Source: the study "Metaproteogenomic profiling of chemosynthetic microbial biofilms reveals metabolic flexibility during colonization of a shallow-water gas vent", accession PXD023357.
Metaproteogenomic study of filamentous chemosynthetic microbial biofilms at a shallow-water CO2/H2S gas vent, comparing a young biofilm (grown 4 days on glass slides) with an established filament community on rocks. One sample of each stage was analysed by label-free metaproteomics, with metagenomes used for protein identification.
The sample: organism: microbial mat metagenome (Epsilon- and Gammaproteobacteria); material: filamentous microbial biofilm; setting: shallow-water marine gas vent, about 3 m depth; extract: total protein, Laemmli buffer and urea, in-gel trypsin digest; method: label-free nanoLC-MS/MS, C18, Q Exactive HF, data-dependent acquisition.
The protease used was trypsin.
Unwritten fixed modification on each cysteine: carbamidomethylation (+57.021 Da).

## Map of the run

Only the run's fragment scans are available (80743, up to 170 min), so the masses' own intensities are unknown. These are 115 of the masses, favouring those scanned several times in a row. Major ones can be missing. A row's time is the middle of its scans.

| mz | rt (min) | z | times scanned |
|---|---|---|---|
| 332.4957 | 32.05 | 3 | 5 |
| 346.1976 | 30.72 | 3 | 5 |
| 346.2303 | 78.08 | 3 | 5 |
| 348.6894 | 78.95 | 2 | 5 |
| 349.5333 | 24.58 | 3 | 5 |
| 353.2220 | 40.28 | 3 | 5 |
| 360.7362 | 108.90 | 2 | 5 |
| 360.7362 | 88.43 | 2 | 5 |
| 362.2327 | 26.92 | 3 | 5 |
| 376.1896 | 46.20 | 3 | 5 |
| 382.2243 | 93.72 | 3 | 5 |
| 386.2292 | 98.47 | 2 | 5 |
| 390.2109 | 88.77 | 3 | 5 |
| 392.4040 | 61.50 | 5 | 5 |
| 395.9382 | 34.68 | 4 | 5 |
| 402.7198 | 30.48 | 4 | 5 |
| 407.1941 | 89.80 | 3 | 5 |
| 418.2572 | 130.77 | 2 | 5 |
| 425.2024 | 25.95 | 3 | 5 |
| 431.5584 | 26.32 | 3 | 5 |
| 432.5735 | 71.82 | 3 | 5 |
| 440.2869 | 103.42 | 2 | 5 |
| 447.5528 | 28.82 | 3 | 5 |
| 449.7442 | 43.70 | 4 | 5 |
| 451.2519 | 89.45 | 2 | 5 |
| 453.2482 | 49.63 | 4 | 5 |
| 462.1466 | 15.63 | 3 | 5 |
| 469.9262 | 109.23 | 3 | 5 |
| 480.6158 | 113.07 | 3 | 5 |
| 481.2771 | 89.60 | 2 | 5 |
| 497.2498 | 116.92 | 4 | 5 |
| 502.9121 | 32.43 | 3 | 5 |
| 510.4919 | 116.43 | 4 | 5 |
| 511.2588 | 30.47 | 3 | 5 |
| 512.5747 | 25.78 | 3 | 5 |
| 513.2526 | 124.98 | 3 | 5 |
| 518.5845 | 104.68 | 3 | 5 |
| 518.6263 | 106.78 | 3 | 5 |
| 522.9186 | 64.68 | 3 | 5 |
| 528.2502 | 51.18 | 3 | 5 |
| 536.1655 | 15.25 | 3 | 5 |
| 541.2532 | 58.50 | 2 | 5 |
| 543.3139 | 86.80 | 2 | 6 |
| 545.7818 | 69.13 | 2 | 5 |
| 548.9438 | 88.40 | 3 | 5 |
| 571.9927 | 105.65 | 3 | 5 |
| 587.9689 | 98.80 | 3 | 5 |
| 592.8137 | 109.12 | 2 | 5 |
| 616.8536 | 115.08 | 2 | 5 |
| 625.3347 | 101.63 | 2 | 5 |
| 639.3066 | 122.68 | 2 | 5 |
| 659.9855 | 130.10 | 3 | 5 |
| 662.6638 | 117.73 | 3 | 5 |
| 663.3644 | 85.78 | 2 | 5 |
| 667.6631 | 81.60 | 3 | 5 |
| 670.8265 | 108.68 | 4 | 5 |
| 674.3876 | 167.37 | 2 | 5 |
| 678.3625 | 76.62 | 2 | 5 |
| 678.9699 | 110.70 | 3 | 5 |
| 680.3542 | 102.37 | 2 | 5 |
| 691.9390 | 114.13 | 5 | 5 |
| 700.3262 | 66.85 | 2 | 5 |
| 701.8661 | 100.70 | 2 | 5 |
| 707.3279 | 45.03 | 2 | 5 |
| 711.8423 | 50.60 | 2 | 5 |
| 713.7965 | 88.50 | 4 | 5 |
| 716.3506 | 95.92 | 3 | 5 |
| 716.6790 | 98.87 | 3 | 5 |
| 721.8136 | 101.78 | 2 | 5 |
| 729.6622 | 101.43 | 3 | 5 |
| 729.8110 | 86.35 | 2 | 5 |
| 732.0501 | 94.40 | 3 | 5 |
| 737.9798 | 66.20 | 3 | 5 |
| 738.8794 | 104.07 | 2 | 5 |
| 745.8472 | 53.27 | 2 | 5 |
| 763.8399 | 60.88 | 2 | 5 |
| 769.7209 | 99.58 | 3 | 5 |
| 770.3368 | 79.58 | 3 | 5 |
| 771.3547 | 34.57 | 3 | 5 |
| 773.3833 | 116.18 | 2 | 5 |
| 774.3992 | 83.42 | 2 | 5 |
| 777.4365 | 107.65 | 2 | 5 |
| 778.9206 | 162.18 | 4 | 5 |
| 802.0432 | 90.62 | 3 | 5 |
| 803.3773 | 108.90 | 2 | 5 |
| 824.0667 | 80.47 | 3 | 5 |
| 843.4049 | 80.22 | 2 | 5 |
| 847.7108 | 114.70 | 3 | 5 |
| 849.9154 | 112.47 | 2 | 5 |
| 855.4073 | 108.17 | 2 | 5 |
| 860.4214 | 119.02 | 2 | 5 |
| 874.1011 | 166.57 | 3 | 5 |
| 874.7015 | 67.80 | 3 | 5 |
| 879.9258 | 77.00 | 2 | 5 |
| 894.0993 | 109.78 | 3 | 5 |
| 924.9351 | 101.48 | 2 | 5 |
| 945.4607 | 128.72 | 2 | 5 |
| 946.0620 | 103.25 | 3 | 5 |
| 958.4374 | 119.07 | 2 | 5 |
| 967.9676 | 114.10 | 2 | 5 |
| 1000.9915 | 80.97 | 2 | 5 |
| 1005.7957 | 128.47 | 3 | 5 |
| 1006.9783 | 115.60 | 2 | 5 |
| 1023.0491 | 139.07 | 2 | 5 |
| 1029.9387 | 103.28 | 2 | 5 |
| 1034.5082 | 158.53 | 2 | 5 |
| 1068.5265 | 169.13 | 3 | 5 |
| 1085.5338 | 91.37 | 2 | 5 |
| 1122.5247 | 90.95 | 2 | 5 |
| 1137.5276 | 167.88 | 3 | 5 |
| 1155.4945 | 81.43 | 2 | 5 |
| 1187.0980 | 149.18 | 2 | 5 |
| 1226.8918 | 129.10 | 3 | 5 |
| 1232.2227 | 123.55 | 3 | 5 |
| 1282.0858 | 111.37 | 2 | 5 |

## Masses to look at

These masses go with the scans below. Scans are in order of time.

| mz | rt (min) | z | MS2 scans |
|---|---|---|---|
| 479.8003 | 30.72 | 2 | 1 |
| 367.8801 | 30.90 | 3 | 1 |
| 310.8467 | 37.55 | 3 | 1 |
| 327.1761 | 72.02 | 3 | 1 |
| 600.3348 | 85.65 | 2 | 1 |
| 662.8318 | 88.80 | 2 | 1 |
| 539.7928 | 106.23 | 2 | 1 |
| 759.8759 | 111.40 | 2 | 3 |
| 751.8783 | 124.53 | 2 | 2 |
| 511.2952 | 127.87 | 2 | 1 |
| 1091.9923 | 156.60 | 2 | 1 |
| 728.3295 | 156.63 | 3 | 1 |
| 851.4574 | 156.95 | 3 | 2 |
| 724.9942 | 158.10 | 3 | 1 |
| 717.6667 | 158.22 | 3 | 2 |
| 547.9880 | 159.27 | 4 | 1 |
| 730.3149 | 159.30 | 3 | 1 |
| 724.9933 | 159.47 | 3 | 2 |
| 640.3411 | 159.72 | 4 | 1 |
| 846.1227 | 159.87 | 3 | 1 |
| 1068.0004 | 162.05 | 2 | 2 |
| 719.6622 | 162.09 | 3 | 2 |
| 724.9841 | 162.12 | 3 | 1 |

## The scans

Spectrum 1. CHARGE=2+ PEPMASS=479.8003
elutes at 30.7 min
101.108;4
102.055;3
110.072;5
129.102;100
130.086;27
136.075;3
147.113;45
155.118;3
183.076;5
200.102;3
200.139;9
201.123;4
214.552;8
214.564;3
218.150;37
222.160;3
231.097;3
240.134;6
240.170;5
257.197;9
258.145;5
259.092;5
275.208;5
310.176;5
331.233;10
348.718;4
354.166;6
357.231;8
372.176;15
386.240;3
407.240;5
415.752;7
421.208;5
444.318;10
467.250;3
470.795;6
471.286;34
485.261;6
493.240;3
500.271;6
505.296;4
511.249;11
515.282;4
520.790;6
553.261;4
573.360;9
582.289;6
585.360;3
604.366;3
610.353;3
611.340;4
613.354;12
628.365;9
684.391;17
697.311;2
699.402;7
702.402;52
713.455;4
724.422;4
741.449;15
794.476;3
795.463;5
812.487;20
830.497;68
Match: KKEELLAK
ID confidence: firm
Fragment annotation: 147.113 is y1 +K, 218.150 is y2 +A, 331.233 is y3 +L, 444.318 is y4 +L, 573.360 is y5 +E, 702.402 is y6 +E, 830.497 is y7 +K, 415.752 is y7²⁺, 257.197 is b2 +KK, 386.240 is b3 +E, 515.282 is b4 +E, 258.145 is b4²⁺, 628.365 is b5 +L, 741.449 is b6 +L, 812.487 is b7 +A, 129.102 is y1-H2O, 130.086 is y1-NH3, 200.139 is y2-H2O, 201.123 is y2-NH3, 684.391 is y6-H2O, 407.240 is y7-NH3²⁺, 240.170 is b2-NH3, 610.353 is b5-H2O, 611.340 is b5-NH3, 724.422 is b6-NH3, 794.476 is b7-H2O, 795.463 is b7-NH3, 101.108 is a1, 713.455 is a6, 470.795 is parent-H2O²⁺, 471.286 is parent-NH3²⁺, 231.097 is EE-CO internal, 259.092 is EE internal, 354.166 is EEL-H2O internal, 372.176 is EEL internal, 485.261 is EELL internal, 500.271 is KEEL internal, 102.055 is imm E

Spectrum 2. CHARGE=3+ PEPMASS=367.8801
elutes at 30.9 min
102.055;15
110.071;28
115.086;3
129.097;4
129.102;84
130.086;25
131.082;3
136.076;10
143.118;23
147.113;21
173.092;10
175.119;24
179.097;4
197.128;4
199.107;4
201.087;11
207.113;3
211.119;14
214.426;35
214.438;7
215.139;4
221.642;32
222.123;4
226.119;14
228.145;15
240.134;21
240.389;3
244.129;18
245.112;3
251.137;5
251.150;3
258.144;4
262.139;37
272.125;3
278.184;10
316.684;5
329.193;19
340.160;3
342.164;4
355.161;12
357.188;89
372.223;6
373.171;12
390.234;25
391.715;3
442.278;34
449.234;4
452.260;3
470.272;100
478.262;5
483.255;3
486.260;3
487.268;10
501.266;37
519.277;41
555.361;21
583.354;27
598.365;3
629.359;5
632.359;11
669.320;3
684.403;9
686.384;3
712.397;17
Match: ARELLEKDK
ID confidence: firm
Fragment annotation: 147.113 is y1 +K, 262.139 is y2 +D, 390.234 is y3 +K, 519.277 is y4 +E, 632.359 is y5 +L, 316.684 is y5²⁺, 228.145 is b2 +AR, 357.188 is b3 +E, 179.097 is b3²⁺, 470.272 is b4 +L, 583.354 is b5 +L, 712.397 is b6 +E, 478.262 is b8²⁺ +KD, 129.102 is y1-H2O, 130.086 is y1-NH3, 244.129 is y2-H2O, 245.112 is y2-NH3, 372.223 is y3-H2O, 501.266 is y4-H2O, 251.137 is y4-H2O²⁺, 211.119 is b2-NH3, 340.160 is b3-NH3, 452.260 is b4-H2O, 329.193 is a3, 442.278 is a4, 555.361 is a5, 684.403 is a6, 240.134 is EK-H2O internal, 258.144 is EK internal, 355.161 is EKD-H2O internal, 373.171 is EKD internal, 102.055 is imm E

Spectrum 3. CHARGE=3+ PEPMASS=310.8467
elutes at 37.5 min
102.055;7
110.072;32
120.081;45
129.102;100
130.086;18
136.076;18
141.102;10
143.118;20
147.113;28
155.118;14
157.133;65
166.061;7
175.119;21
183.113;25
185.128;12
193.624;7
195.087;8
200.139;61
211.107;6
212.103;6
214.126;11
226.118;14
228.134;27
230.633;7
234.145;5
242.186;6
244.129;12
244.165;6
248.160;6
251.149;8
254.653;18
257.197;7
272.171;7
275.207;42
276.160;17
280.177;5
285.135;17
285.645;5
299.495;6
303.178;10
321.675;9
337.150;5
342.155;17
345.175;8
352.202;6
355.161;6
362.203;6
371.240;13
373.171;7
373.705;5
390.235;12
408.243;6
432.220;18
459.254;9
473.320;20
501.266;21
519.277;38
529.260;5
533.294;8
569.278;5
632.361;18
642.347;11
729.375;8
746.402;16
Match: ALNIEDKK
ID confidence: firm
Fragment annotation: 147.113 is y1 +K, 275.207 is y2 +K, 390.235 is y3 +D, 519.277 is y4 +E, 632.361 is y5 +I, 746.402 is y6 +N, 373.705 is y6²⁺, 185.128 is b2 +AL, 129.102 is y1-H2O, 130.086 is y1-NH3, 257.197 is y2-H2O, 501.266 is y4-H2O, 729.375 is y6-NH3, 157.133 is a2, 355.161 is EDK-H2O internal, 373.171 is EDK internal, 102.055 is imm E

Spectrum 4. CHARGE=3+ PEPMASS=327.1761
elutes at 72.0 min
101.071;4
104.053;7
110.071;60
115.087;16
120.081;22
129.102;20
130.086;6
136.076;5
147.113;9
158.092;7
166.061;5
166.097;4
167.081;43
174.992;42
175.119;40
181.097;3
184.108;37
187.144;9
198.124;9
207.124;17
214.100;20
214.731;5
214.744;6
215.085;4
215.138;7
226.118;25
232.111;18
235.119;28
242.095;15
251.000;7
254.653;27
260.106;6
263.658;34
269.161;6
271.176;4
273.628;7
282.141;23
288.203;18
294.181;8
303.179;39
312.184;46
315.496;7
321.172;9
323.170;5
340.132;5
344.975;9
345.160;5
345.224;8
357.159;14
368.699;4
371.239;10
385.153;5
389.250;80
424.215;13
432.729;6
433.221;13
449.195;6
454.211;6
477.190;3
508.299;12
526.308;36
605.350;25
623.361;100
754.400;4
Match: PQMPHTLR
ID confidence: firm
Fragment annotation: 175.119 is y1 +R, 288.203 is y2 +L, 389.250 is y3 +T, 526.308 is y4 +H, 263.658 is y4²⁺, 623.361 is y5 +P, 312.184 is y5²⁺, 754.400 is y6 +M, 226.118 is b2 +PQ, 357.159 is b3 +M, 454.211 is b4 +P, 158.092 is y1-NH3, 271.176 is y2-NH3, 371.239 is y3-H2O, 508.299 is y4-H2O, 254.653 is y4-H2O²⁺, 605.350 is y5-H2O, 303.179 is y5-H2O²⁺, 368.699 is y6-H2O²⁺, 432.729 is y7-H2O²⁺, 433.221 is y7-NH3²⁺, 340.132 is b3-NH3, 198.124 is a2, 321.172 is parent-H2O³⁺, 187.144 is TL-CO internal, 207.124 is PH-CO internal, 215.138 is TL internal, 232.111 is QM-CO internal, 235.119 is PH internal, 260.106 is QM internal, 101.071 is imm Q, 104.053 is imm M, 110.071 is imm H

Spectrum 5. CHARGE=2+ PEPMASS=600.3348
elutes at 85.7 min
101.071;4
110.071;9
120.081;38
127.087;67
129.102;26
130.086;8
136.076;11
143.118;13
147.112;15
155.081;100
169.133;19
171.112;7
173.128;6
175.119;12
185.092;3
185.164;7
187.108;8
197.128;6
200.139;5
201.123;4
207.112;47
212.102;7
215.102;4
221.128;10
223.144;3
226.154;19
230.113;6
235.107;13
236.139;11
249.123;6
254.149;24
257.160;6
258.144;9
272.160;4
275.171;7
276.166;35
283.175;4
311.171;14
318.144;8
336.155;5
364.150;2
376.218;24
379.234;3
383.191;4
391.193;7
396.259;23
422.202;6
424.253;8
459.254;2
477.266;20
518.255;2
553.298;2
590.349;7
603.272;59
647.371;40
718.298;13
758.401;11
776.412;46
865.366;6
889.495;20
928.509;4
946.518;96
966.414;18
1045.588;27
Match: GPVGLEGLTTQK
ID confidence: firm
Fragment annotation: 147.112 is y1 +K, 275.171 is y2 +Q, 376.218 is y3 +T, 477.266 is y4 +T, 590.349 is y5 +L, 647.371 is y6 +G, 776.412 is y7 +E, 889.495 is y8 +L, 946.518 is y9 +G, 1045.588 is y10 +V, 155.081 is b2 +GP, 254.149 is b3 +V, 311.171 is b4 +G, 424.253 is b5 +L, 553.298 is b6 +E, 129.102 is y1-H2O, 130.086 is y1-NH3, 257.160 is y2-H2O, 258.144 is y2-NH3, 459.254 is y4-H2O, 758.401 is y7-H2O, 928.509 is y9-H2O, 236.139 is b3-H2O, 127.087 is a2, 226.154 is a3, 283.175 is a4, 396.259 is a5, 143.118 is GL-CO internal, 169.133 is PV-CO internal, 171.112 is GL internal, 197.128 is PV internal, 212.102 is TQ-H2O internal, 230.113 is TQ internal, 272.160 is GLT internal, 101.071 is imm Q

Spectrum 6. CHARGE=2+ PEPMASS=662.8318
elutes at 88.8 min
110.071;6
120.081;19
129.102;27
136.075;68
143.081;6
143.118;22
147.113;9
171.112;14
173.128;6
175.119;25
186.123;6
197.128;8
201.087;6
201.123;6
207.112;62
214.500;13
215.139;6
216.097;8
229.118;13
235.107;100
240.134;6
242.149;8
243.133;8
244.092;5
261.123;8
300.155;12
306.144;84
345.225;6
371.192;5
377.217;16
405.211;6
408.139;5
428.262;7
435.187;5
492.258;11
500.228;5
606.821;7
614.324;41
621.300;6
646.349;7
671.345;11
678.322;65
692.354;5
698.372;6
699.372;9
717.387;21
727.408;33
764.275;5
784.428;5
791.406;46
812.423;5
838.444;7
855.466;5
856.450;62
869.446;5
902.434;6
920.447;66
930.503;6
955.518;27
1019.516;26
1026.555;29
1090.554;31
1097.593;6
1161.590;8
Match: YAAVELGEM[+15.9949]GIR
ID confidence: firm
Fragment annotation: 175.119 is y1 +R, 345.225 is y3 +GI, 492.258 is y4 +M[+15.9949], 621.300 is y5 +E, 678.322 is y6 +G, 791.406 is y7 +L, 920.447 is y8 +E, 1019.516 is y9 +V, 1090.554 is y10 +A, 1161.590 is y11 +A, 235.107 is b2 +YA, 306.144 is b3 +A, 405.211 is b4 +V, 428.262 is y4-CH4SO, 614.324 is y6-CH4SO, 727.408 is y7-CH4SO, 856.450 is y8-CH4SO, 902.434 is y8-H2O, 955.518 is y9-CH4SO, 1026.555 is y10-CH4SO, 1097.593 is y11-CH4SO, 207.112 is a2, 377.217 is a4, 143.081 is AA internal, 143.118 is AV-CO internal, 171.112 is AV internal, 201.123 is VE-CO internal, 215.139 is EL-CO internal, 229.118 is VE internal, 242.149 is AAV internal, 243.133 is EL internal, 300.155 is AVE internal, 371.192 is AAVE internal, 136.075 is imm Y
Looks chimeric with: KAQASGQLAAENVATQLER, charge 3, m/z 662.35; its peaks: 646.349 is y5, 671.345 is b7, 717.387 is y6, 784.428 is b8, 855.466 is b9, 930.503 is y8

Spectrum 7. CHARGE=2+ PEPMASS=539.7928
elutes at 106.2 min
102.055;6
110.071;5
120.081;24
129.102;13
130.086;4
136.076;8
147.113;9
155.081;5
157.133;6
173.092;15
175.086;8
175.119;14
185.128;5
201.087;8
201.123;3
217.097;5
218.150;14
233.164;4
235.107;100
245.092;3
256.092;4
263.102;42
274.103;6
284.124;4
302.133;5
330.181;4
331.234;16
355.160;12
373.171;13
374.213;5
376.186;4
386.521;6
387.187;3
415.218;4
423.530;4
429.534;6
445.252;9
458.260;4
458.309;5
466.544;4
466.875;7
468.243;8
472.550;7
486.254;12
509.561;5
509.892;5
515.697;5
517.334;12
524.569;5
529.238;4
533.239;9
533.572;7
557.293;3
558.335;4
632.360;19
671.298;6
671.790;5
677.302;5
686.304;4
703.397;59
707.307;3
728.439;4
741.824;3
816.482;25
Match: DFIADSVIAK
ID confidence: firm
Fragment annotation: 147.113 is y1 +K, 218.150 is y2 +A, 331.234 is y3 +I, 517.334 is y5 +SV, 632.360 is y6 +D, 703.397 is y7 +A, 816.482 is y8 +I, 263.102 is b2 +DF, 376.186 is b3 +I, 129.102 is y1-H2O, 130.086 is y1-NH3, 201.123 is y2-NH3, 245.092 is b2-H2O, 235.107 is a2, 157.133 is IA-CO internal, 185.128 is IA internal, 256.092 is ADS-H2O internal, 274.103 is ADS internal, 284.124 is DSV-H2O internal, 302.133 is DSV internal, 373.171 is ADSV internal, 387.187 is IADS internal, 415.218 is DSVI internal, 120.081 is imm F

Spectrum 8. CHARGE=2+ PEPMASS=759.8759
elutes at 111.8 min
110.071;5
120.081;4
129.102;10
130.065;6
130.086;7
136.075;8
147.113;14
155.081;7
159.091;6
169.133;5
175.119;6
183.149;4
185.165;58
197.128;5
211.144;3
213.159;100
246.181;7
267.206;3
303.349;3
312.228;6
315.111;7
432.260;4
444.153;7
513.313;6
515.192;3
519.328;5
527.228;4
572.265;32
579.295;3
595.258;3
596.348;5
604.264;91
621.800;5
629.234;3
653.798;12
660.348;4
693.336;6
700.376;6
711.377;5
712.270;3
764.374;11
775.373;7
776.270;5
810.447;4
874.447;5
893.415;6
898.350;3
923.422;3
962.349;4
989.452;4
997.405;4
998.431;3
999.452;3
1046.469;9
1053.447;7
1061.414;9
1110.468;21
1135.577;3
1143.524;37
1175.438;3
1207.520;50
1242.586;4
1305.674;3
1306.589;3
Match: LVVPGCEANM[+15.9949]WVK
ID confidence: firm
Fragment annotation: 147.113 is y1 +K, 246.181 is y2 +V, 432.260 is y3 +W, 579.295 is y4 +M[+15.9949], 693.336 is y5 +N, 764.374 is y6 +A, 893.415 is y7 +E, 1053.447 is y8 +C, 527.228 is y8²⁺, 1110.468 is y9 +G, 1207.520 is y10 +P, 604.264 is y10²⁺, 1306.589 is y11 +V, 653.798 is y11²⁺, 213.159 is b2 +LV, 312.228 is b3 +V, 129.102 is y1-H2O, 130.086 is y1-NH3, 700.376 is y6-CH4SO, 989.452 is y8-CH4SO, 1046.469 is y9-CH4SO, 1143.524 is y10-CH4SO, 572.265 is y10-CH4SO²⁺, 595.258 is y10-H2O²⁺, 1242.586 is y11-CH4SO, 621.800 is y11-CH4SO²⁺, 923.422 is b9-NH3, 185.165 is a2, 155.081 is PG internal, 169.133 is VP-CO internal, 197.128 is VP internal, 315.111 is PGC internal, 444.153 is PGCE internal, 515.192 is PGCEA internal, 629.234 is PGCEAN internal, 159.091 is imm W

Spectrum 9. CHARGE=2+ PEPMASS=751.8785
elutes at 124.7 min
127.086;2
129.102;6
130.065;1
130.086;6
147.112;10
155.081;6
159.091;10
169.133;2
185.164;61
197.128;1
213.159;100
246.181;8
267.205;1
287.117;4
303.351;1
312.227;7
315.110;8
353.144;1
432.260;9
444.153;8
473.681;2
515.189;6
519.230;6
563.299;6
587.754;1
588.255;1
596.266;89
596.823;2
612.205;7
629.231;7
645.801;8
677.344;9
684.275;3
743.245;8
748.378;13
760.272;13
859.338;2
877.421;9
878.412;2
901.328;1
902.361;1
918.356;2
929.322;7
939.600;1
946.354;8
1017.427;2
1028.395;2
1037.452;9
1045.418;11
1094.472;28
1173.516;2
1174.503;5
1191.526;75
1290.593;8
Compared with scan 8, the neutral mass is about 15.99 Da lighter. The peaks in common include that scan's b2, b3, y1, y2 and y3. Shifted by that mass: scan 8's y4 to 563.299, y5 to 677.344, y6 to 748.378, y7 to 877.421, y8 to 1037.452.
Match: LVVPGCEANMWVK
ID confidence: firm
Fragment annotation: 147.112 is y1 +K, 246.181 is y2 +V, 432.260 is y3 +W, 563.299 is y4 +M, 677.344 is y5 +N, 748.378 is y6 +A, 877.421 is y7 +E, 1037.452 is y8 +C, 519.230 is y8²⁺, 1094.472 is y9 +G, 1191.526 is y10 +P, 596.266 is y10²⁺, 1290.593 is y11 +V, 645.801 is y11²⁺, 213.159 is b2 +LV, 312.227 is b3 +V, 129.102 is y1-H2O, 130.086 is y1-NH3, 1173.516 is y10-H2O, 1174.503 is y10-NH3, 587.754 is y10-NH3²⁺, 185.164 is a2, 127.086 is PG-CO internal, 155.081 is PG internal, 169.133 is VP-CO internal, 197.128 is VP internal, 315.110 is PGC internal, 444.153 is PGCE internal, 515.189 is PGCEA internal, 629.231 is PGCEAN internal, 159.091 is imm W, 588.255 is y10-NH3²⁺ 13C

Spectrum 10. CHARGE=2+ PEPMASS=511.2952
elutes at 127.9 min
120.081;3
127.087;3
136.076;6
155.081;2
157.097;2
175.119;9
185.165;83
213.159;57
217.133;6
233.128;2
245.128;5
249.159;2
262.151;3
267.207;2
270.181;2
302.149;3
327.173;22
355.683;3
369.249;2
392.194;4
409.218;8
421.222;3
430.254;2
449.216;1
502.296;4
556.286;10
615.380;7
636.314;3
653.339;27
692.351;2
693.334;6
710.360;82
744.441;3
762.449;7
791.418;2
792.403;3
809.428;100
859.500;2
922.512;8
Match: VLVGPFFSR
ID confidence: firm
Fragment annotation: 175.119 is y1 +R, 262.151 is y2 +S, 409.218 is y3 +F, 556.286 is y4 +F, 653.339 is y5 +P, 327.173 is y5²⁺, 710.360 is y6 +G, 355.683 is y6²⁺, 809.428 is y7 +V, 922.512 is y8 +L, 213.159 is b2 +VL, 369.249 is b4 +VG, 392.194 is y3-NH3, 636.314 is y5-NH3, 692.351 is y6-H2O, 693.334 is y6-NH3, 791.418 is y7-H2O, 792.403 is y7-NH3, 185.165 is a2, 127.087 is GP-CO internal, 155.081 is GP internal, 157.097 is VG internal, 217.133 is PF-CO internal, 245.128 is PF internal, 270.181 is LVG internal, 302.149 is GPF internal, 449.216 is GPFF internal, 120.081 is imm F

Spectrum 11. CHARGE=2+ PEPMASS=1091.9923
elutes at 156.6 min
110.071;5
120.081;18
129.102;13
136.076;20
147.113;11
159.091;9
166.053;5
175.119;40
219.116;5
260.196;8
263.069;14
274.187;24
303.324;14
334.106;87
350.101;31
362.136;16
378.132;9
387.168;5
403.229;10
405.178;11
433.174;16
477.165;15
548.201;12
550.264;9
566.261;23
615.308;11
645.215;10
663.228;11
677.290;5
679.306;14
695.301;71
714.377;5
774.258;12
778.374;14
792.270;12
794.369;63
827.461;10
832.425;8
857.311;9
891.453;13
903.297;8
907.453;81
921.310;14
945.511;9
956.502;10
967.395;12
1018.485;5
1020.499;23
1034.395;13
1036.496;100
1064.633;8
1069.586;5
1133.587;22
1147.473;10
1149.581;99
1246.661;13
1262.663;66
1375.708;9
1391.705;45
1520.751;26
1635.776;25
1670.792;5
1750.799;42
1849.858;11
Match: ADM[+15.9949]VDDEELLELVEM[+31.9898]EVR
ID confidence: good
Fragment annotation: 175.119 is y1 +R, 274.187 is y2 +V, 403.229 is y3 +E, 566.261 is y4 +M[+31.9898], 695.301 is y5 +E, 794.369 is y6 +V, 907.453 is y7 +L, 1036.496 is y8 +E, 1149.581 is y9 +L, 1262.663 is y10 +L, 1391.705 is y11 +E, 1520.751 is y12 +E, 1635.776 is y13 +D, 1750.799 is y14 +D, 1849.858 is y15 +V, 334.106 is b3 +ADM[+15.9949], 433.174 is b4 +V, 548.201 is b5 +D, 663.228 is b6 +D, 792.270 is b7 +E, 921.310 is b8 +E, 1034.395 is b9 +L, 1147.473 is b10 +L, 677.290 is y5-H2O, 1018.485 is y8-H2O, 645.215 is b6-H2O, 774.258 is b7-H2O, 857.311 is b8-CH4SO, 903.297 is b8-H2O, 405.178 is a4, 263.069 is DM[+15.9949] internal, 362.136 is DM[+15.9949]V internal, 477.165 is DM[+15.9949]VD internal

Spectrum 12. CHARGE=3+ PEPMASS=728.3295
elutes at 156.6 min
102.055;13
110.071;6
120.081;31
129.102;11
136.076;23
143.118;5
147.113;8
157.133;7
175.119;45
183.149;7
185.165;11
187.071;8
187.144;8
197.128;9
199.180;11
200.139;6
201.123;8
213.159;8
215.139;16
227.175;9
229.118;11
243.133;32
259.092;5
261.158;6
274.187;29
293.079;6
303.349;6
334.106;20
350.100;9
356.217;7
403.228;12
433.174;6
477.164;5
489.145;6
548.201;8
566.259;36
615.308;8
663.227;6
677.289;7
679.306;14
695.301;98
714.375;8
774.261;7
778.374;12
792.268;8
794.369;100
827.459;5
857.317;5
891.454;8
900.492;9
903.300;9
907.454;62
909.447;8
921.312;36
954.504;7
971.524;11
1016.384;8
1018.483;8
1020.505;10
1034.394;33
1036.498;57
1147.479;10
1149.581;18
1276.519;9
Same neutral mass as scan 11, at another charge and at about the same time. Shared peaks include scan 11's y2, y3, y4, y5, y6, y7, y8 and y9.
Match: ADM[+15.9949]VDDEELLELVEM[+31.9898]EVR
ID confidence: good
Fragment annotation: 175.119 is y1 +R, 274.187 is y2 +V, 403.228 is y3 +E, 566.259 is y4 +M[+31.9898], 695.301 is y5 +E, 794.369 is y6 +V, 907.454 is y7 +L, 1036.498 is y8 +E, 1149.581 is y9 +L, 187.071 is b2 +AD, 334.106 is b3 +M[+15.9949], 433.174 is b4 +V, 548.201 is b5 +D, 663.227 is b6 +D, 792.268 is b7 +E, 921.312 is b8 +E, 1034.394 is b9 +L, 1147.479 is b10 +L, 1276.519 is b11 +E, 677.289 is y5-H2O, 1018.483 is y8-H2O, 774.261 is b7-H2O, 857.317 is b8-CH4SO, 903.300 is b8-H2O, 1016.384 is b9-H2O, 185.165 is LV-CO internal, 199.180 is LL-CO internal, 201.123 is VE-CO internal, 213.159 is LV internal, 215.139 is EL-CO internal, 227.175 is LL internal, 229.118 is VE internal, 243.133 is EL internal, 259.092 is EE internal, 293.079 is EM[+31.9898] internal, 356.217 is ELL internal, 477.164 is DM[+15.9949]VD internal, 489.145 is DDEE internal, 102.055 is imm E

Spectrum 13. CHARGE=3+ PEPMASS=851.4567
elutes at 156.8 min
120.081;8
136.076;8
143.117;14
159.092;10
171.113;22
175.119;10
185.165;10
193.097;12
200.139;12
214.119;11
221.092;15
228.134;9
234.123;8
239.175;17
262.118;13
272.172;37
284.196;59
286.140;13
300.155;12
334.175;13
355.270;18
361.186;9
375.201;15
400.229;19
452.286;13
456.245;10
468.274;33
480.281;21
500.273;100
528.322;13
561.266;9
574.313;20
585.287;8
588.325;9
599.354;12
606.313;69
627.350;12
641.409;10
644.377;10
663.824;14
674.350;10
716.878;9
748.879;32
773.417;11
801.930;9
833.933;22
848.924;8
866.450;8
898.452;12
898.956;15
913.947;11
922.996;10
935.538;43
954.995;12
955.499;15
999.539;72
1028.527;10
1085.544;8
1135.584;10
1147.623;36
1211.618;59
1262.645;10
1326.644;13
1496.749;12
Match: IGLVNFLEGIGIDPDPNM[+15.9949]IKQPR
ID confidence: firm
Fragment annotation: 175.119 is y1 +R, 272.172 is y2 +P, 400.229 is y3 +Q, 528.322 is y4 +K, 641.409 is y5 +I, 999.539 is y8 +PNM[+15.9949], 500.273 is y8²⁺, 1211.618 is y10 +PD, 606.313 is y10²⁺, 1326.644 is y11 +D, 663.824 is y11²⁺, 1496.749 is y13 +GI, 748.879 is y13²⁺, 833.933 is y15²⁺ +GI, 898.452 is y16²⁺ +E, 954.995 is y17²⁺ +L, 1028.527 is y18²⁺ +F, 1085.544 is y19²⁺ +N, 171.113 is b2 +IG, 284.196 is b3 +L, 644.377 is b6 +VNF, 935.538 is y8-CH4SO, 468.274 is y8-CH4SO²⁺, 1147.623 is y10-CH4SO, 574.313 is y10-CH4SO²⁺, 1262.645 is y11-CH4SO, 716.878 is y13-CH4SO²⁺, 801.930 is y15-CH4SO²⁺, 866.450 is y16-CH4SO²⁺, 922.996 is y17-CH4SO²⁺, 480.281 is b5-NH3, 627.350 is b6-NH3, 143.117 is a2, 214.119 is VN internal, 228.134 is GIG internal, 234.123 is NF-CO internal, 262.118 is NF internal, 286.140 is GID internal, 300.155 is LEG internal, 361.186 is VNF internal, 375.201 is NFL internal, 120.081 is imm F, 898.956 is y16²⁺ 13C, 955.499 is y17²⁺ 13C

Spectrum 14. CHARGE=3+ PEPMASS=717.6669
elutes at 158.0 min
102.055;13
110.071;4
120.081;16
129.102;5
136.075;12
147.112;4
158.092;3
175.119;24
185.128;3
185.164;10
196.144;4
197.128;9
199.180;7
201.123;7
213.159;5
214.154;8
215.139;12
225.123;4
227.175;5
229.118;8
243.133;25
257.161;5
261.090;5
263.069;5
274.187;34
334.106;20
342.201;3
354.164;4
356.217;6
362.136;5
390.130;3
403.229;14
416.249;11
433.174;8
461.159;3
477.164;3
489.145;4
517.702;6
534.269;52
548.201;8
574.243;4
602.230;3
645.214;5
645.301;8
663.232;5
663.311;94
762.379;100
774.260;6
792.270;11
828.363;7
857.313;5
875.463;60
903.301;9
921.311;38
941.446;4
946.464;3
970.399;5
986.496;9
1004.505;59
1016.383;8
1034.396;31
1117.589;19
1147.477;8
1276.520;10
Against scan 12, the neutral mass is about 31.99 Da lighter. Recurring here: scan 12's b7, b8, b9, b10, b11, y1, y2 and y3. Shifted by that mass: that scan's y4 to 534.269, y5 to 663.311, y6 to 762.379, y7 to 875.463, y8 to 1004.505.
Match: ADM[+15.9949]VDDEELLELVEMEVR
ID confidence: firm
Fragment annotation: 175.119 is y1 +R, 274.187 is y2 +V, 403.229 is y3 +E, 534.269 is y4 +M, 663.311 is y5 +E, 762.379 is y6 +V, 875.463 is y7 +L, 1004.505 is y8 +E, 1117.589 is y9 +L, 334.106 is b3 +ADM[+15.9949], 433.174 is b4 +V, 548.201 is b5 +D, 663.232 is b6 +D, 792.270 is b7 +E, 921.311 is b8 +E, 1034.396 is b9 +L, 1147.477 is b10 +L, 1276.520 is b11 +E, 158.092 is y1-NH3, 257.161 is y2-NH3, 645.301 is y5-H2O, 986.496 is y8-H2O, 645.214 is b6-H2O, 774.260 is b7-H2O, 857.313 is b8-CH4SO, 903.301 is b8-H2O, 970.399 is b9-CH4SO, 1016.383 is b9-H2O, 185.164 is LV-CO internal, 199.180 is LL-CO internal, 201.123 is VE-CO internal, 213.159 is LV internal, 215.139 is EL-CO internal, 225.123 is EL-H2O internal, 227.175 is LL internal, 229.118 is VE internal, 243.133 is EL internal, 261.090 is EM internal, 263.069 is DM[+15.9949] internal, 342.201 is ELV internal, 356.217 is ELL internal, 362.136 is DM[+15.9949]V internal, 390.130 is EME internal, 477.164 is DM[+15.9949]VD internal, 489.145 is DDEE internal, 102.055 is imm E

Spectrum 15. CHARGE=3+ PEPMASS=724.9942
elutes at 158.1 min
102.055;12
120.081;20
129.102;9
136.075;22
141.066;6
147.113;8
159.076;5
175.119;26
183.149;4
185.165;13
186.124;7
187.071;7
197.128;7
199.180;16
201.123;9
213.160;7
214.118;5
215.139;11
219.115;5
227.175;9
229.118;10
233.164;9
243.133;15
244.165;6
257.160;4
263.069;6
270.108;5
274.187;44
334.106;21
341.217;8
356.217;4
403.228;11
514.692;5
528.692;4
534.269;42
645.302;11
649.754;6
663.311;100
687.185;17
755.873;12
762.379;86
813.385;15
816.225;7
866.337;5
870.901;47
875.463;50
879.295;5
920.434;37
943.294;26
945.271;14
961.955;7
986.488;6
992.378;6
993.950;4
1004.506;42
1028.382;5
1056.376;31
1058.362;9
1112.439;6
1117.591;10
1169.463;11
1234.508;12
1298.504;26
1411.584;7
Against scan 14, the neutral mass is about 21.98 Da heavier. Shared peaks include scan 14's y2, y3, y4, y5, y6, y7, y8 and y9. Moved by the same mass: scan 14's b8 to 943.294, b9 to 1056.376, b10 to 1169.463, b11 to 1298.504.
Match: ADM[+15.9949]VDDEELLELVEMEVR with a sodium ion in place of a proton (+21.982 Da); the site is not settled
ID confidence: good
Fragment annotation: 175.119 is y1 +R, 274.187 is y2 +V, 403.228 is y3 +E, 534.269 is y4 +M, 663.311 is y5 +E, 762.379 is y6 +V, 875.463 is y7 +L, 1004.506 is y8 +E, 1117.591 is y9 +L, 755.873 is y12²⁺ +E[+21.9819]EL, 813.385 is y13²⁺ +D, 870.901 is y14²⁺ +D, 920.434 is y15²⁺ +V, 993.950 is y16²⁺ +M[+15.9949], 187.071 is b2 +AD, 334.106 is b3 +M[+15.9949], 943.294 is b8, 1056.376 is b9 +L, 1169.463 is b10 +L, 1298.504 is b11 +E, 1411.584 is b12 +L, 257.160 is y2-NH3, 645.302 is y5-H2O, 986.488 is y8-H2O, 961.955 is y16-CH4SO²⁺, 270.108 is b3-CH4SO, 879.295 is b8-CH4SO, 992.378 is b9-CH4SO, 1234.508 is b11-CH4SO, 159.076 is a2, 1028.382 is a9, 185.165 is LV-CO internal, 199.180 is LL-CO internal, 201.123 is VE-CO internal, 213.160 is LV internal, 215.139 is EL-CO internal, 227.175 is LL internal, 229.118 is VE internal, 243.133 is EL internal, 263.069 is DM[+15.9949] internal, 356.217 is ELL internal, 102.055 is imm E

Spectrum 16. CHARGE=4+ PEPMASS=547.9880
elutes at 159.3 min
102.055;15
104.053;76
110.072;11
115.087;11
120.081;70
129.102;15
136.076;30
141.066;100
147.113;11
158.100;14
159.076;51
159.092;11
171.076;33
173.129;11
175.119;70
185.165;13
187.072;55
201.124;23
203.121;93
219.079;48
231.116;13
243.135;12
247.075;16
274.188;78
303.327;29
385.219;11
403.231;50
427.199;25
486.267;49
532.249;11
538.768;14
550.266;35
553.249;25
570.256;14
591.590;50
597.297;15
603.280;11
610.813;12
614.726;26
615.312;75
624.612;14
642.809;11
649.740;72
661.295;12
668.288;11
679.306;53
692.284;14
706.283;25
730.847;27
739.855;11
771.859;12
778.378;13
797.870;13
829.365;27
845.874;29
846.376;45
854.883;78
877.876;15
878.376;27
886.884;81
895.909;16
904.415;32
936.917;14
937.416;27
Compared with scan 14, this peptide measures about 37.94 Da heavier. Shared peaks include that scan's y1, y2 and y3.
Match: ADMVDDEELLELVEM[+15.9949]EVR plus a calcium ion in place of two protons (+37.947 Da), site not determined
ID confidence: good
Fragment annotation: 175.119 is y1 +R, 274.188 is y2 +V, 403.231 is y3 +E, 550.266 is y4 +M[+15.9949], 679.306 is y5 +E, 778.378 is y6 +V, 642.809 is y10²⁺, 771.859 is y12²⁺ +EE, 829.365 is y13²⁺ +D, 886.884 is y14²⁺ +D, 187.072 is b2 +AD, 385.219 is y3-H2O, 486.267 is y4-CH4SO, 615.312 is y5-CH4SO, 661.295 is y5-H2O, 610.813 is y10-CH4SO²⁺, 739.855 is y12-CH4SO²⁺, 854.883 is y14-CH4SO²⁺, 877.876 is y14-H2O²⁺, 878.376 is y14-NH3²⁺, 159.076 is a2, 102.055 is imm E, 104.053 is imm M

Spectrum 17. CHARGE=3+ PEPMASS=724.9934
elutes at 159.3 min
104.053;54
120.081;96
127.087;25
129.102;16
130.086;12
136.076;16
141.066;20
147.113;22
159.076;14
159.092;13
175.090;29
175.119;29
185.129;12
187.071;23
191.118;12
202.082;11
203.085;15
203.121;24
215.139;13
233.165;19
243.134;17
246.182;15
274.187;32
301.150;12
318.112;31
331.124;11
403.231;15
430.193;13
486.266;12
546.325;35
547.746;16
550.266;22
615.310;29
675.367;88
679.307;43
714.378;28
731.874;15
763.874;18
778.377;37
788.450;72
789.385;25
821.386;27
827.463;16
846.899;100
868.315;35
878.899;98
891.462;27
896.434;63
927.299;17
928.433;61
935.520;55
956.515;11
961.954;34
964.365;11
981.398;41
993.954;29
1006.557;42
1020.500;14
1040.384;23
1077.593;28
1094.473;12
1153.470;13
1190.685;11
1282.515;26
Same precursor as scan 15. A modification may sit on another residue here, which would move the fragments between the two sites. The peaks in common include scan 15's b2, y1, y2, y3 and y16²⁺.
Match: ADMVDDEELLELVEM[+15.9949]EVR with a sodium ion in place of a proton (+21.982 Da) (unlocalised)
ID confidence: good
Fragment annotation: 175.119 is y1 +R, 274.187 is y2 +V, 403.231 is y3 +E, 550.266 is y4 +M[+15.9949], 679.307 is y5 +E, 778.377 is y6 +V, 891.462 is y7 +L, 1020.500 is y8 +E, 763.874 is y12²⁺, 821.386 is y13²⁺ +D, 878.899 is y14²⁺ +D, 928.433 is y15²⁺ +V, 993.954 is y16²⁺ +M, 187.071 is b2 +AD, 318.112 is b3 +M, 927.299 is b8, 1040.384 is b9 +L, 1153.470 is b10 +L, 1282.515 is b11 +E, 486.266 is y4-CH4SO, 615.310 is y5-CH4SO, 714.378 is y6-CH4SO, 827.463 is y7-CH4SO, 731.874 is y12-CH4SO²⁺, 789.385 is y13-CH4SO²⁺, 846.899 is y14-CH4SO²⁺, 896.434 is y15-CH4SO²⁺, 961.954 is y16-CH4SO²⁺, 159.076 is a2, 104.053 is imm M

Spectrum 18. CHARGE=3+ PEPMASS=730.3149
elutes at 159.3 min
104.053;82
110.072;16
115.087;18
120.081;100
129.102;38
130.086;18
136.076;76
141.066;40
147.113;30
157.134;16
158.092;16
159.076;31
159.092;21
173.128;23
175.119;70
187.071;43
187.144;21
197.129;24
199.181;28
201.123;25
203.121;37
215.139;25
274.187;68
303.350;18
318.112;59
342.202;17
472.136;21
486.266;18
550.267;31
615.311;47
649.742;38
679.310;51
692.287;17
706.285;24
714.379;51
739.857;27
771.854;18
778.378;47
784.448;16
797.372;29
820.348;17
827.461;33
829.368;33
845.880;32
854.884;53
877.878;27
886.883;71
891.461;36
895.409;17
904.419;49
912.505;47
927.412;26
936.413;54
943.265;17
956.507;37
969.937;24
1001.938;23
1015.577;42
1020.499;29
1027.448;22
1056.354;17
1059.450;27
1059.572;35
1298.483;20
Same neutral mass as scan 16, in a different charge state and at about the same time. A modification may sit on another residue here, which would move the fragments between the two sites. Shared peaks include scan 16's y1, y2, y4, y5, y6, y12²⁺, y13²⁺ and y14²⁺.
Match: ADMVDDEELLELVEM[+15.9949]EVR with a calcium ion in place of two protons (+37.947 Da) (unlocalised)
ID confidence: good
Fragment annotation: 175.119 is y1 +R, 274.187 is y2 +V, 550.267 is y4 +M[+15.9949]E, 679.310 is y5 +E, 778.378 is y6 +V, 891.461 is y7 +L, 1020.499 is y8 +E, 771.854 is y12²⁺, 829.368 is y13²⁺ +D, 886.883 is y14²⁺ +D, 936.413 is y15²⁺ +V, 1001.938 is y16²⁺ +M, 1059.450 is y17²⁺ +D, 187.071 is b2 +AD, 318.112 is b3 +M, 943.265 is b8, 1056.354 is b9 +L, 1298.483 is b11 +LE, 158.092 is y1-NH3, 486.266 is y4-CH4SO, 615.311 is y5-CH4SO, 714.379 is y6-CH4SO, 827.461 is y7-CH4SO, 956.507 is y8-CH4SO, 739.857 is y12-CH4SO²⁺, 797.372 is y13-CH4SO²⁺, 854.884 is y14-CH4SO²⁺, 877.878 is y14-H2O²⁺, 904.419 is y15-CH4SO²⁺, 927.412 is y15-H2O²⁺, 969.937 is y16-CH4SO²⁺, 1027.448 is y17-CH4SO²⁺, 159.076 is a2, 342.202 is ELV internal, 104.053 is imm M

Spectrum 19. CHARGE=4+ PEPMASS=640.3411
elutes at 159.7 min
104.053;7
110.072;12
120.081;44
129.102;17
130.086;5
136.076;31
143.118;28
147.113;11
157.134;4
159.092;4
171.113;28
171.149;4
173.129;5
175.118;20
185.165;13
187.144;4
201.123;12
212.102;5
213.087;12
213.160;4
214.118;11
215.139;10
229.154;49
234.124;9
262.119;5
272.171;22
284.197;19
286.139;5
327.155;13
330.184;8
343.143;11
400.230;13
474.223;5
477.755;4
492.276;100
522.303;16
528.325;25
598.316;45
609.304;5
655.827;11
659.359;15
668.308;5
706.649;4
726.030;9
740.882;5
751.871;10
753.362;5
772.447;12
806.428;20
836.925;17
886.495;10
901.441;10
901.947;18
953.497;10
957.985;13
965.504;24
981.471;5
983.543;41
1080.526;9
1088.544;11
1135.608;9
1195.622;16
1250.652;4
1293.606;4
Relative to scan 13, this peptide measures about 5.99 Da heavier. Recurring here: that scan's b2, b3, y1, y2, y3 and y4. Moved by the same mass, divided by the ion's charge: scan 13's y16²⁺ to 901.441, y17²⁺ to 957.985, y19²⁺ to 1088.544.
Match: IGLVNFLEGIGIDPDPNMIKQPR, carrying a sodium ion in place of a proton (+21.982 Da) at an undetermined site
ID confidence: good
Fragment annotation: 175.118 is y1 +R, 272.171 is y2 +P, 400.230 is y3 +Q, 528.325 is y4 +K, 772.447 is y6 +MI, 886.495 is y7 +N, 983.543 is y8 +P, 492.276 is y8²⁺, 1195.622 is y10 +PD, 598.316 is y10²⁺, 655.827 is y11²⁺ +D, 740.882 is y13²⁺ +GI, 901.441 is y16²⁺ +E[+21.9819]GI, 957.985 is y17²⁺ +L, 1088.544 is y19²⁺ +NF, 726.030 is y19³⁺, 171.113 is b2 +IG, 284.197 is b3 +L, 965.504 is b9, 1135.608 is b11 +IG, 143.118 is a2, 185.165 is LV-CO internal, 212.102 is PN internal, 213.087 is DP internal, 213.160 is LV internal, 214.118 is VN internal, 234.124 is NF-CO internal, 262.119 is NF internal, 286.139 is GID internal, 343.143 is PNM internal, 668.308 is PDPNMI internal, 104.053 is imm M, 120.081 is imm F, 901.947 is y16²⁺ 13C

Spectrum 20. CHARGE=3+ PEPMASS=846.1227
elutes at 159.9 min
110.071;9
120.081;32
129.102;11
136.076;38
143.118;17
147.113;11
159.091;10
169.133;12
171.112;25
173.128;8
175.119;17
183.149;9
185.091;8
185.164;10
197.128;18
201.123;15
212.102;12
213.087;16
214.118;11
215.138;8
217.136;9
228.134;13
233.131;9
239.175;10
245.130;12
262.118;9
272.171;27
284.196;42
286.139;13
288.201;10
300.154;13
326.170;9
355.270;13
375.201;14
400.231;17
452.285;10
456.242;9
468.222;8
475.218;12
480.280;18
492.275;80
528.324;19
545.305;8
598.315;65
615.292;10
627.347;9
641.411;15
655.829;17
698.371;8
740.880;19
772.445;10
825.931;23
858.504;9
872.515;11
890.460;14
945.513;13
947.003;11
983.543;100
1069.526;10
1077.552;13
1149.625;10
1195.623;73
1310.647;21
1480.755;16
Compared with scan 13, the neutral mass is about 16.00 Da lighter. The peaks in common include that scan's b2, b3, y1, y2, y3, y4 and y5. Shifted by that mass, divided by the ion's charge: that scan's y8 to 983.543, y8²⁺ to 492.275, y10 to 1195.623, y10²⁺ to 598.315, y11 to 1310.647.
Match: IGLVNFLEGIGIDPDPNMIKQPR
ID confidence: firm
Fragment annotation: 175.119 is y1 +R, 272.171 is y2 +P, 400.231 is y3 +Q, 528.324 is y4 +K, 641.411 is y5 +I, 772.445 is y6 +M, 983.543 is y8 +PN, 492.275 is y8²⁺, 1195.623 is y10 +PD, 598.315 is y10²⁺, 1310.647 is y11 +D, 655.829 is y11²⁺, 1480.755 is y13 +GI, 740.880 is y13²⁺, 825.931 is y15²⁺ +GI, 890.460 is y16²⁺ +E, 947.003 is y17²⁺ +L, 1077.552 is y19²⁺ +NF, 171.112 is b2 +IG, 284.196 is b3 +L, 480.280 is b5-NH3, 627.347 is b6-NH3, 143.118 is a2, 185.091 is DP-CO internal, 212.102 is PN internal, 213.087 is DP internal, 214.118 is VN internal, 217.136 is MI-CO internal, 228.134 is GIG internal, 245.130 is MI internal, 262.118 is NF internal, 286.139 is GID internal, 300.154 is LEG internal, 326.170 is IDP internal, 375.201 is NFL internal, 120.081 is imm F

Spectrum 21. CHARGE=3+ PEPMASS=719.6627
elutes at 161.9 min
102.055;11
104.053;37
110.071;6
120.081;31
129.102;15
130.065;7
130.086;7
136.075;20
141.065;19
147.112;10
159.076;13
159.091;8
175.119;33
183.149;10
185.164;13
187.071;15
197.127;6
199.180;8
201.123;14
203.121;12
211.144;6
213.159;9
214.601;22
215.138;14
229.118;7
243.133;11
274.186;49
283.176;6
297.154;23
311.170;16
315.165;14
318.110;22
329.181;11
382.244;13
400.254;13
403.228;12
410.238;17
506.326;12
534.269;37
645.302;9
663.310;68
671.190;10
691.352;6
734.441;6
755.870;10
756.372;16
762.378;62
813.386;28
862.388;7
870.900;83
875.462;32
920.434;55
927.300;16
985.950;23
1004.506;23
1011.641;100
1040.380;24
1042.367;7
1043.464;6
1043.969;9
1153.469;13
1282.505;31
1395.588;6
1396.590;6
Against scan 17, the neutral mass is about 15.99 Da lighter. The peaks in common include scan 17's b3, b8, b9, b10, b11, y1, y2 and y3. Moved by the same mass: scan 17's y4 to 534.269, y5 to 663.310, y6 to 762.378, y7 to 875.462, y8 to 1004.506.
Match: ADMVDDEELLELVEMEVR + a sodium ion in place of a proton (+21.982 Da) (site open)
ID confidence: good
Fragment annotation: 175.119 is y1 +R, 274.186 is y2 +V, 403.228 is y3 +E, 534.269 is y4 +M, 663.310 is y5 +E, 762.378 is y6 +V, 875.462 is y7 +L, 1004.506 is y8 +E, 691.352 is y11²⁺ +E[+21.9819]LL, 755.870 is y12²⁺ +E, 813.386 is y13²⁺ +D, 870.900 is y14²⁺ +D, 920.434 is y15²⁺ +V, 985.950 is y16²⁺ +M, 1043.464 is y17²⁺ +D, 187.071 is b2 +AD, 318.110 is b3 +M, 927.300 is b8, 1040.380 is b9 +L, 1153.469 is b10 +L, 1282.505 is b11 +E, 1395.588 is b12 +L, 645.302 is y5-H2O, 862.388 is y14-NH3²⁺, 159.076 is a2, 185.164 is LV-CO internal, 201.123 is VE-CO internal, 213.159 is LV internal, 215.138 is LE-CO internal, 229.118 is VE internal, 243.133 is LE internal, 102.055 is imm E, 104.053 is imm M, 756.372 is y12²⁺ 13C, 1043.969 is y17²⁺ 13C, 1396.590 is b12 13C

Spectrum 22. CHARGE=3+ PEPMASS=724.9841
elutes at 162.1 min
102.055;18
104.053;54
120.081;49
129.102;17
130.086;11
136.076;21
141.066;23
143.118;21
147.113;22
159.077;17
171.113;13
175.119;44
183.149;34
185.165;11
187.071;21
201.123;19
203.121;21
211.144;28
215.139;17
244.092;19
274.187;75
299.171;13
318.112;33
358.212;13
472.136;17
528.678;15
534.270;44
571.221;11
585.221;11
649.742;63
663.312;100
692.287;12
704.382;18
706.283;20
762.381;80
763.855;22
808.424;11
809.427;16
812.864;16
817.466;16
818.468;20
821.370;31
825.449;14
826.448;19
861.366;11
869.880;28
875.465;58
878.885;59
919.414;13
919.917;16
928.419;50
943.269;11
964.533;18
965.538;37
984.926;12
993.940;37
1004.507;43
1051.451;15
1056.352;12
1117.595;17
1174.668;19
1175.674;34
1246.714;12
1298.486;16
Relative to scan 18, this peptide measures about 15.99 Da lighter. The peaks in common include scan 18's b2, b3, b8, b9, b11, y1 and y2. Shifted by that mass: scan 18's y4 to 534.270, y5 to 663.312, y6 to 762.381, y7 to 875.465, y8 to 1004.507.
Match: ADMVDDEELLELVEMEVR + a calcium ion in place of two protons (+37.947 Da) (site open)
ID confidence: good
Fragment annotation: 175.119 is y1 +R, 274.187 is y2 +V, 534.270 is y4 +ME, 663.312 is y5 +E, 762.381 is y6 +V, 875.465 is y7 +L, 1004.507 is y8 +E, 1117.595 is y9 +L, 763.855 is y12²⁺ +EE[+37.9469]L, 821.370 is y13²⁺ +D, 878.885 is y14²⁺ +D, 928.419 is y15²⁺ +V, 993.940 is y16²⁺ +M, 1051.451 is y17²⁺ +D, 187.071 is b2 +AD, 318.112 is b3 +M, 943.269 is b8, 1056.352 is b9 +L, 1298.486 is b11 +LE, 812.864 is y13-NH3²⁺, 869.880 is y14-H2O²⁺, 919.414 is y15-H2O²⁺, 984.926 is y16-H2O²⁺, 159.077 is a2, 102.055 is imm E, 104.053 is imm M, 919.917 is y15-H2O²⁺ 13C

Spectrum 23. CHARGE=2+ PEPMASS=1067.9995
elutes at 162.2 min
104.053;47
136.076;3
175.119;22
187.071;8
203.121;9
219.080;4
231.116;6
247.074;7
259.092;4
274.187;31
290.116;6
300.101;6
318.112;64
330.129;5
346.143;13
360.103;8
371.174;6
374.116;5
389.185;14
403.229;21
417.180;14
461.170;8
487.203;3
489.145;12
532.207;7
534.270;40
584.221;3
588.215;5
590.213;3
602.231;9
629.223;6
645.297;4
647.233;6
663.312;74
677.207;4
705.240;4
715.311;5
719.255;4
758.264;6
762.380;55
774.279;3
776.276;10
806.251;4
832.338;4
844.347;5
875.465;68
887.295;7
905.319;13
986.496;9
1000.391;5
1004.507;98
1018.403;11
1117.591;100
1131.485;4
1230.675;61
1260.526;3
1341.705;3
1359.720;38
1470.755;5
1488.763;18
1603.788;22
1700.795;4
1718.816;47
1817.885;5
Relative to scan 14, the neutral mass is about 15.99 Da lighter. The peaks in common include that scan's y2, y3, y4, y5, y6, y7, y8 and y9. Shifted by that mass: scan 14's b3 to 318.112, b4 to 417.180, b5 to 532.207, b6 to 647.233, b7 to 776.276.
Match: ADMVDDEELLELVEMEVR
ID confidence: firm
Fragment annotation: 175.119 is y1 +R, 274.187 is y2 +V, 403.229 is y3 +E, 534.270 is y4 +M, 663.312 is y5 +E, 762.380 is y6 +V, 875.465 is y7 +L, 1004.507 is y8 +E, 1117.591 is y9 +L, 1230.675 is y10 +L, 1359.720 is y11 +E, 1488.763 is y12 +E, 1603.788 is y13 +D, 1718.816 is y14 +D, 1817.885 is y15 +V, 187.071 is b2 +AD, 318.112 is b3 +M, 417.180 is b4 +V, 532.207 is b5 +D, 647.233 is b6 +D, 776.276 is b7 +E, 905.319 is b8 +E, 1018.403 is b9 +L, 1131.485 is b10 +L, 1260.526 is b11 +E, 645.297 is y5-H2O, 986.496 is y8-H2O, 1341.705 is y11-H2O, 1470.755 is y12-H2O, 1700.795 is y14-H2O, 300.101 is b3-H2O, 629.223 is b6-H2O, 758.264 is b7-H2O, 1000.391 is b9-H2O, 290.116 is a3, 389.185 is a4, 203.121 is MV-CO internal, 219.080 is DM-CO internal, 231.116 is MV internal, 247.074 is DM internal, 259.092 is EE internal, 330.129 is VDD internal, 346.143 is DMV internal, 360.103 is DDE internal, 374.116 is DEE internal, 461.170 is DMVD internal, 487.203 is DEEL internal, 489.145 is DDEE internal, 104.053 is imm M

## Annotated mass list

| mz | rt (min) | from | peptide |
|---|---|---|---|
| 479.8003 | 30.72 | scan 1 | KKEELLAK |
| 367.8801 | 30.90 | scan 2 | ARELLEKDK |
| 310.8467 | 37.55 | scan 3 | ALNIEDKK |
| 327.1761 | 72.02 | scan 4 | PQMPHTLR |
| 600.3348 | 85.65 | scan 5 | GPVGLEGLTTQK |
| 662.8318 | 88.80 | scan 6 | YAAVELGEM[+15.9949]GIR |
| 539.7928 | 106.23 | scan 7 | DFIADSVIAK |
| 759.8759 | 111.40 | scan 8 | LVVPGCEANM[+15.9949]WVK |
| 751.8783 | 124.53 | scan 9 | LVVPGCEANMWVK |
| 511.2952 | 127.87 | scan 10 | VLVGPFFSR |
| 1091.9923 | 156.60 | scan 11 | ADM[+15.9949]VDDEELLELVEM[+31.9898]EVR |
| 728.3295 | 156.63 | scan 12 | ADM[+15.9949]VDDEELLELVEM[+31.9898]EVR |
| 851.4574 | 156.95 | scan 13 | IGLVNFLEGIGIDPDPNM[+15.9949]IKQPR |
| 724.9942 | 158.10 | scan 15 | ADM[+15.9949]VDDEELLELVEMEVR with a sodium ion in place of a proton (+21.982 Da) (unlocalised) |
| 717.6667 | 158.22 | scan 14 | ADM[+15.9949]VDDEELLELVEMEVR |
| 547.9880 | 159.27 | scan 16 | ADMVDDEELLELVEM[+15.9949]EVR, carrying a calcium ion in place of two protons (+37.947 Da) at an undetermined site |
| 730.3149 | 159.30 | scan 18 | ADMVDDEELLELVEM[+15.9949]EVR and a calcium ion in place of two protons (+37.947 Da), position not fixed by the fragments |
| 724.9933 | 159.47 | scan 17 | ADMVDDEELLELVEM[+15.9949]EVR with a sodium ion in place of a proton (+21.982 Da); the site is not settled |
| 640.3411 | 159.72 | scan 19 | IGLVNFLEGIGIDPDPNMIKQPR with a sodium ion in place of a proton (+21.982 Da) (unlocalised) |
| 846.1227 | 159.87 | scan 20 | IGLVNFLEGIGIDPDPNMIKQPR |
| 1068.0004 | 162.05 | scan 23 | ADMVDDEELLELVEMEVR |
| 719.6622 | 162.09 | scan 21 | ADMVDDEELLELVEMEVR, carrying a sodium ion in place of a proton (+21.982 Da) at an undetermined site |
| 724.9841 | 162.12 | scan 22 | ADMVDDEELLELVEMEVR + a calcium ion in place of two protons (+37.947 Da) (site open) |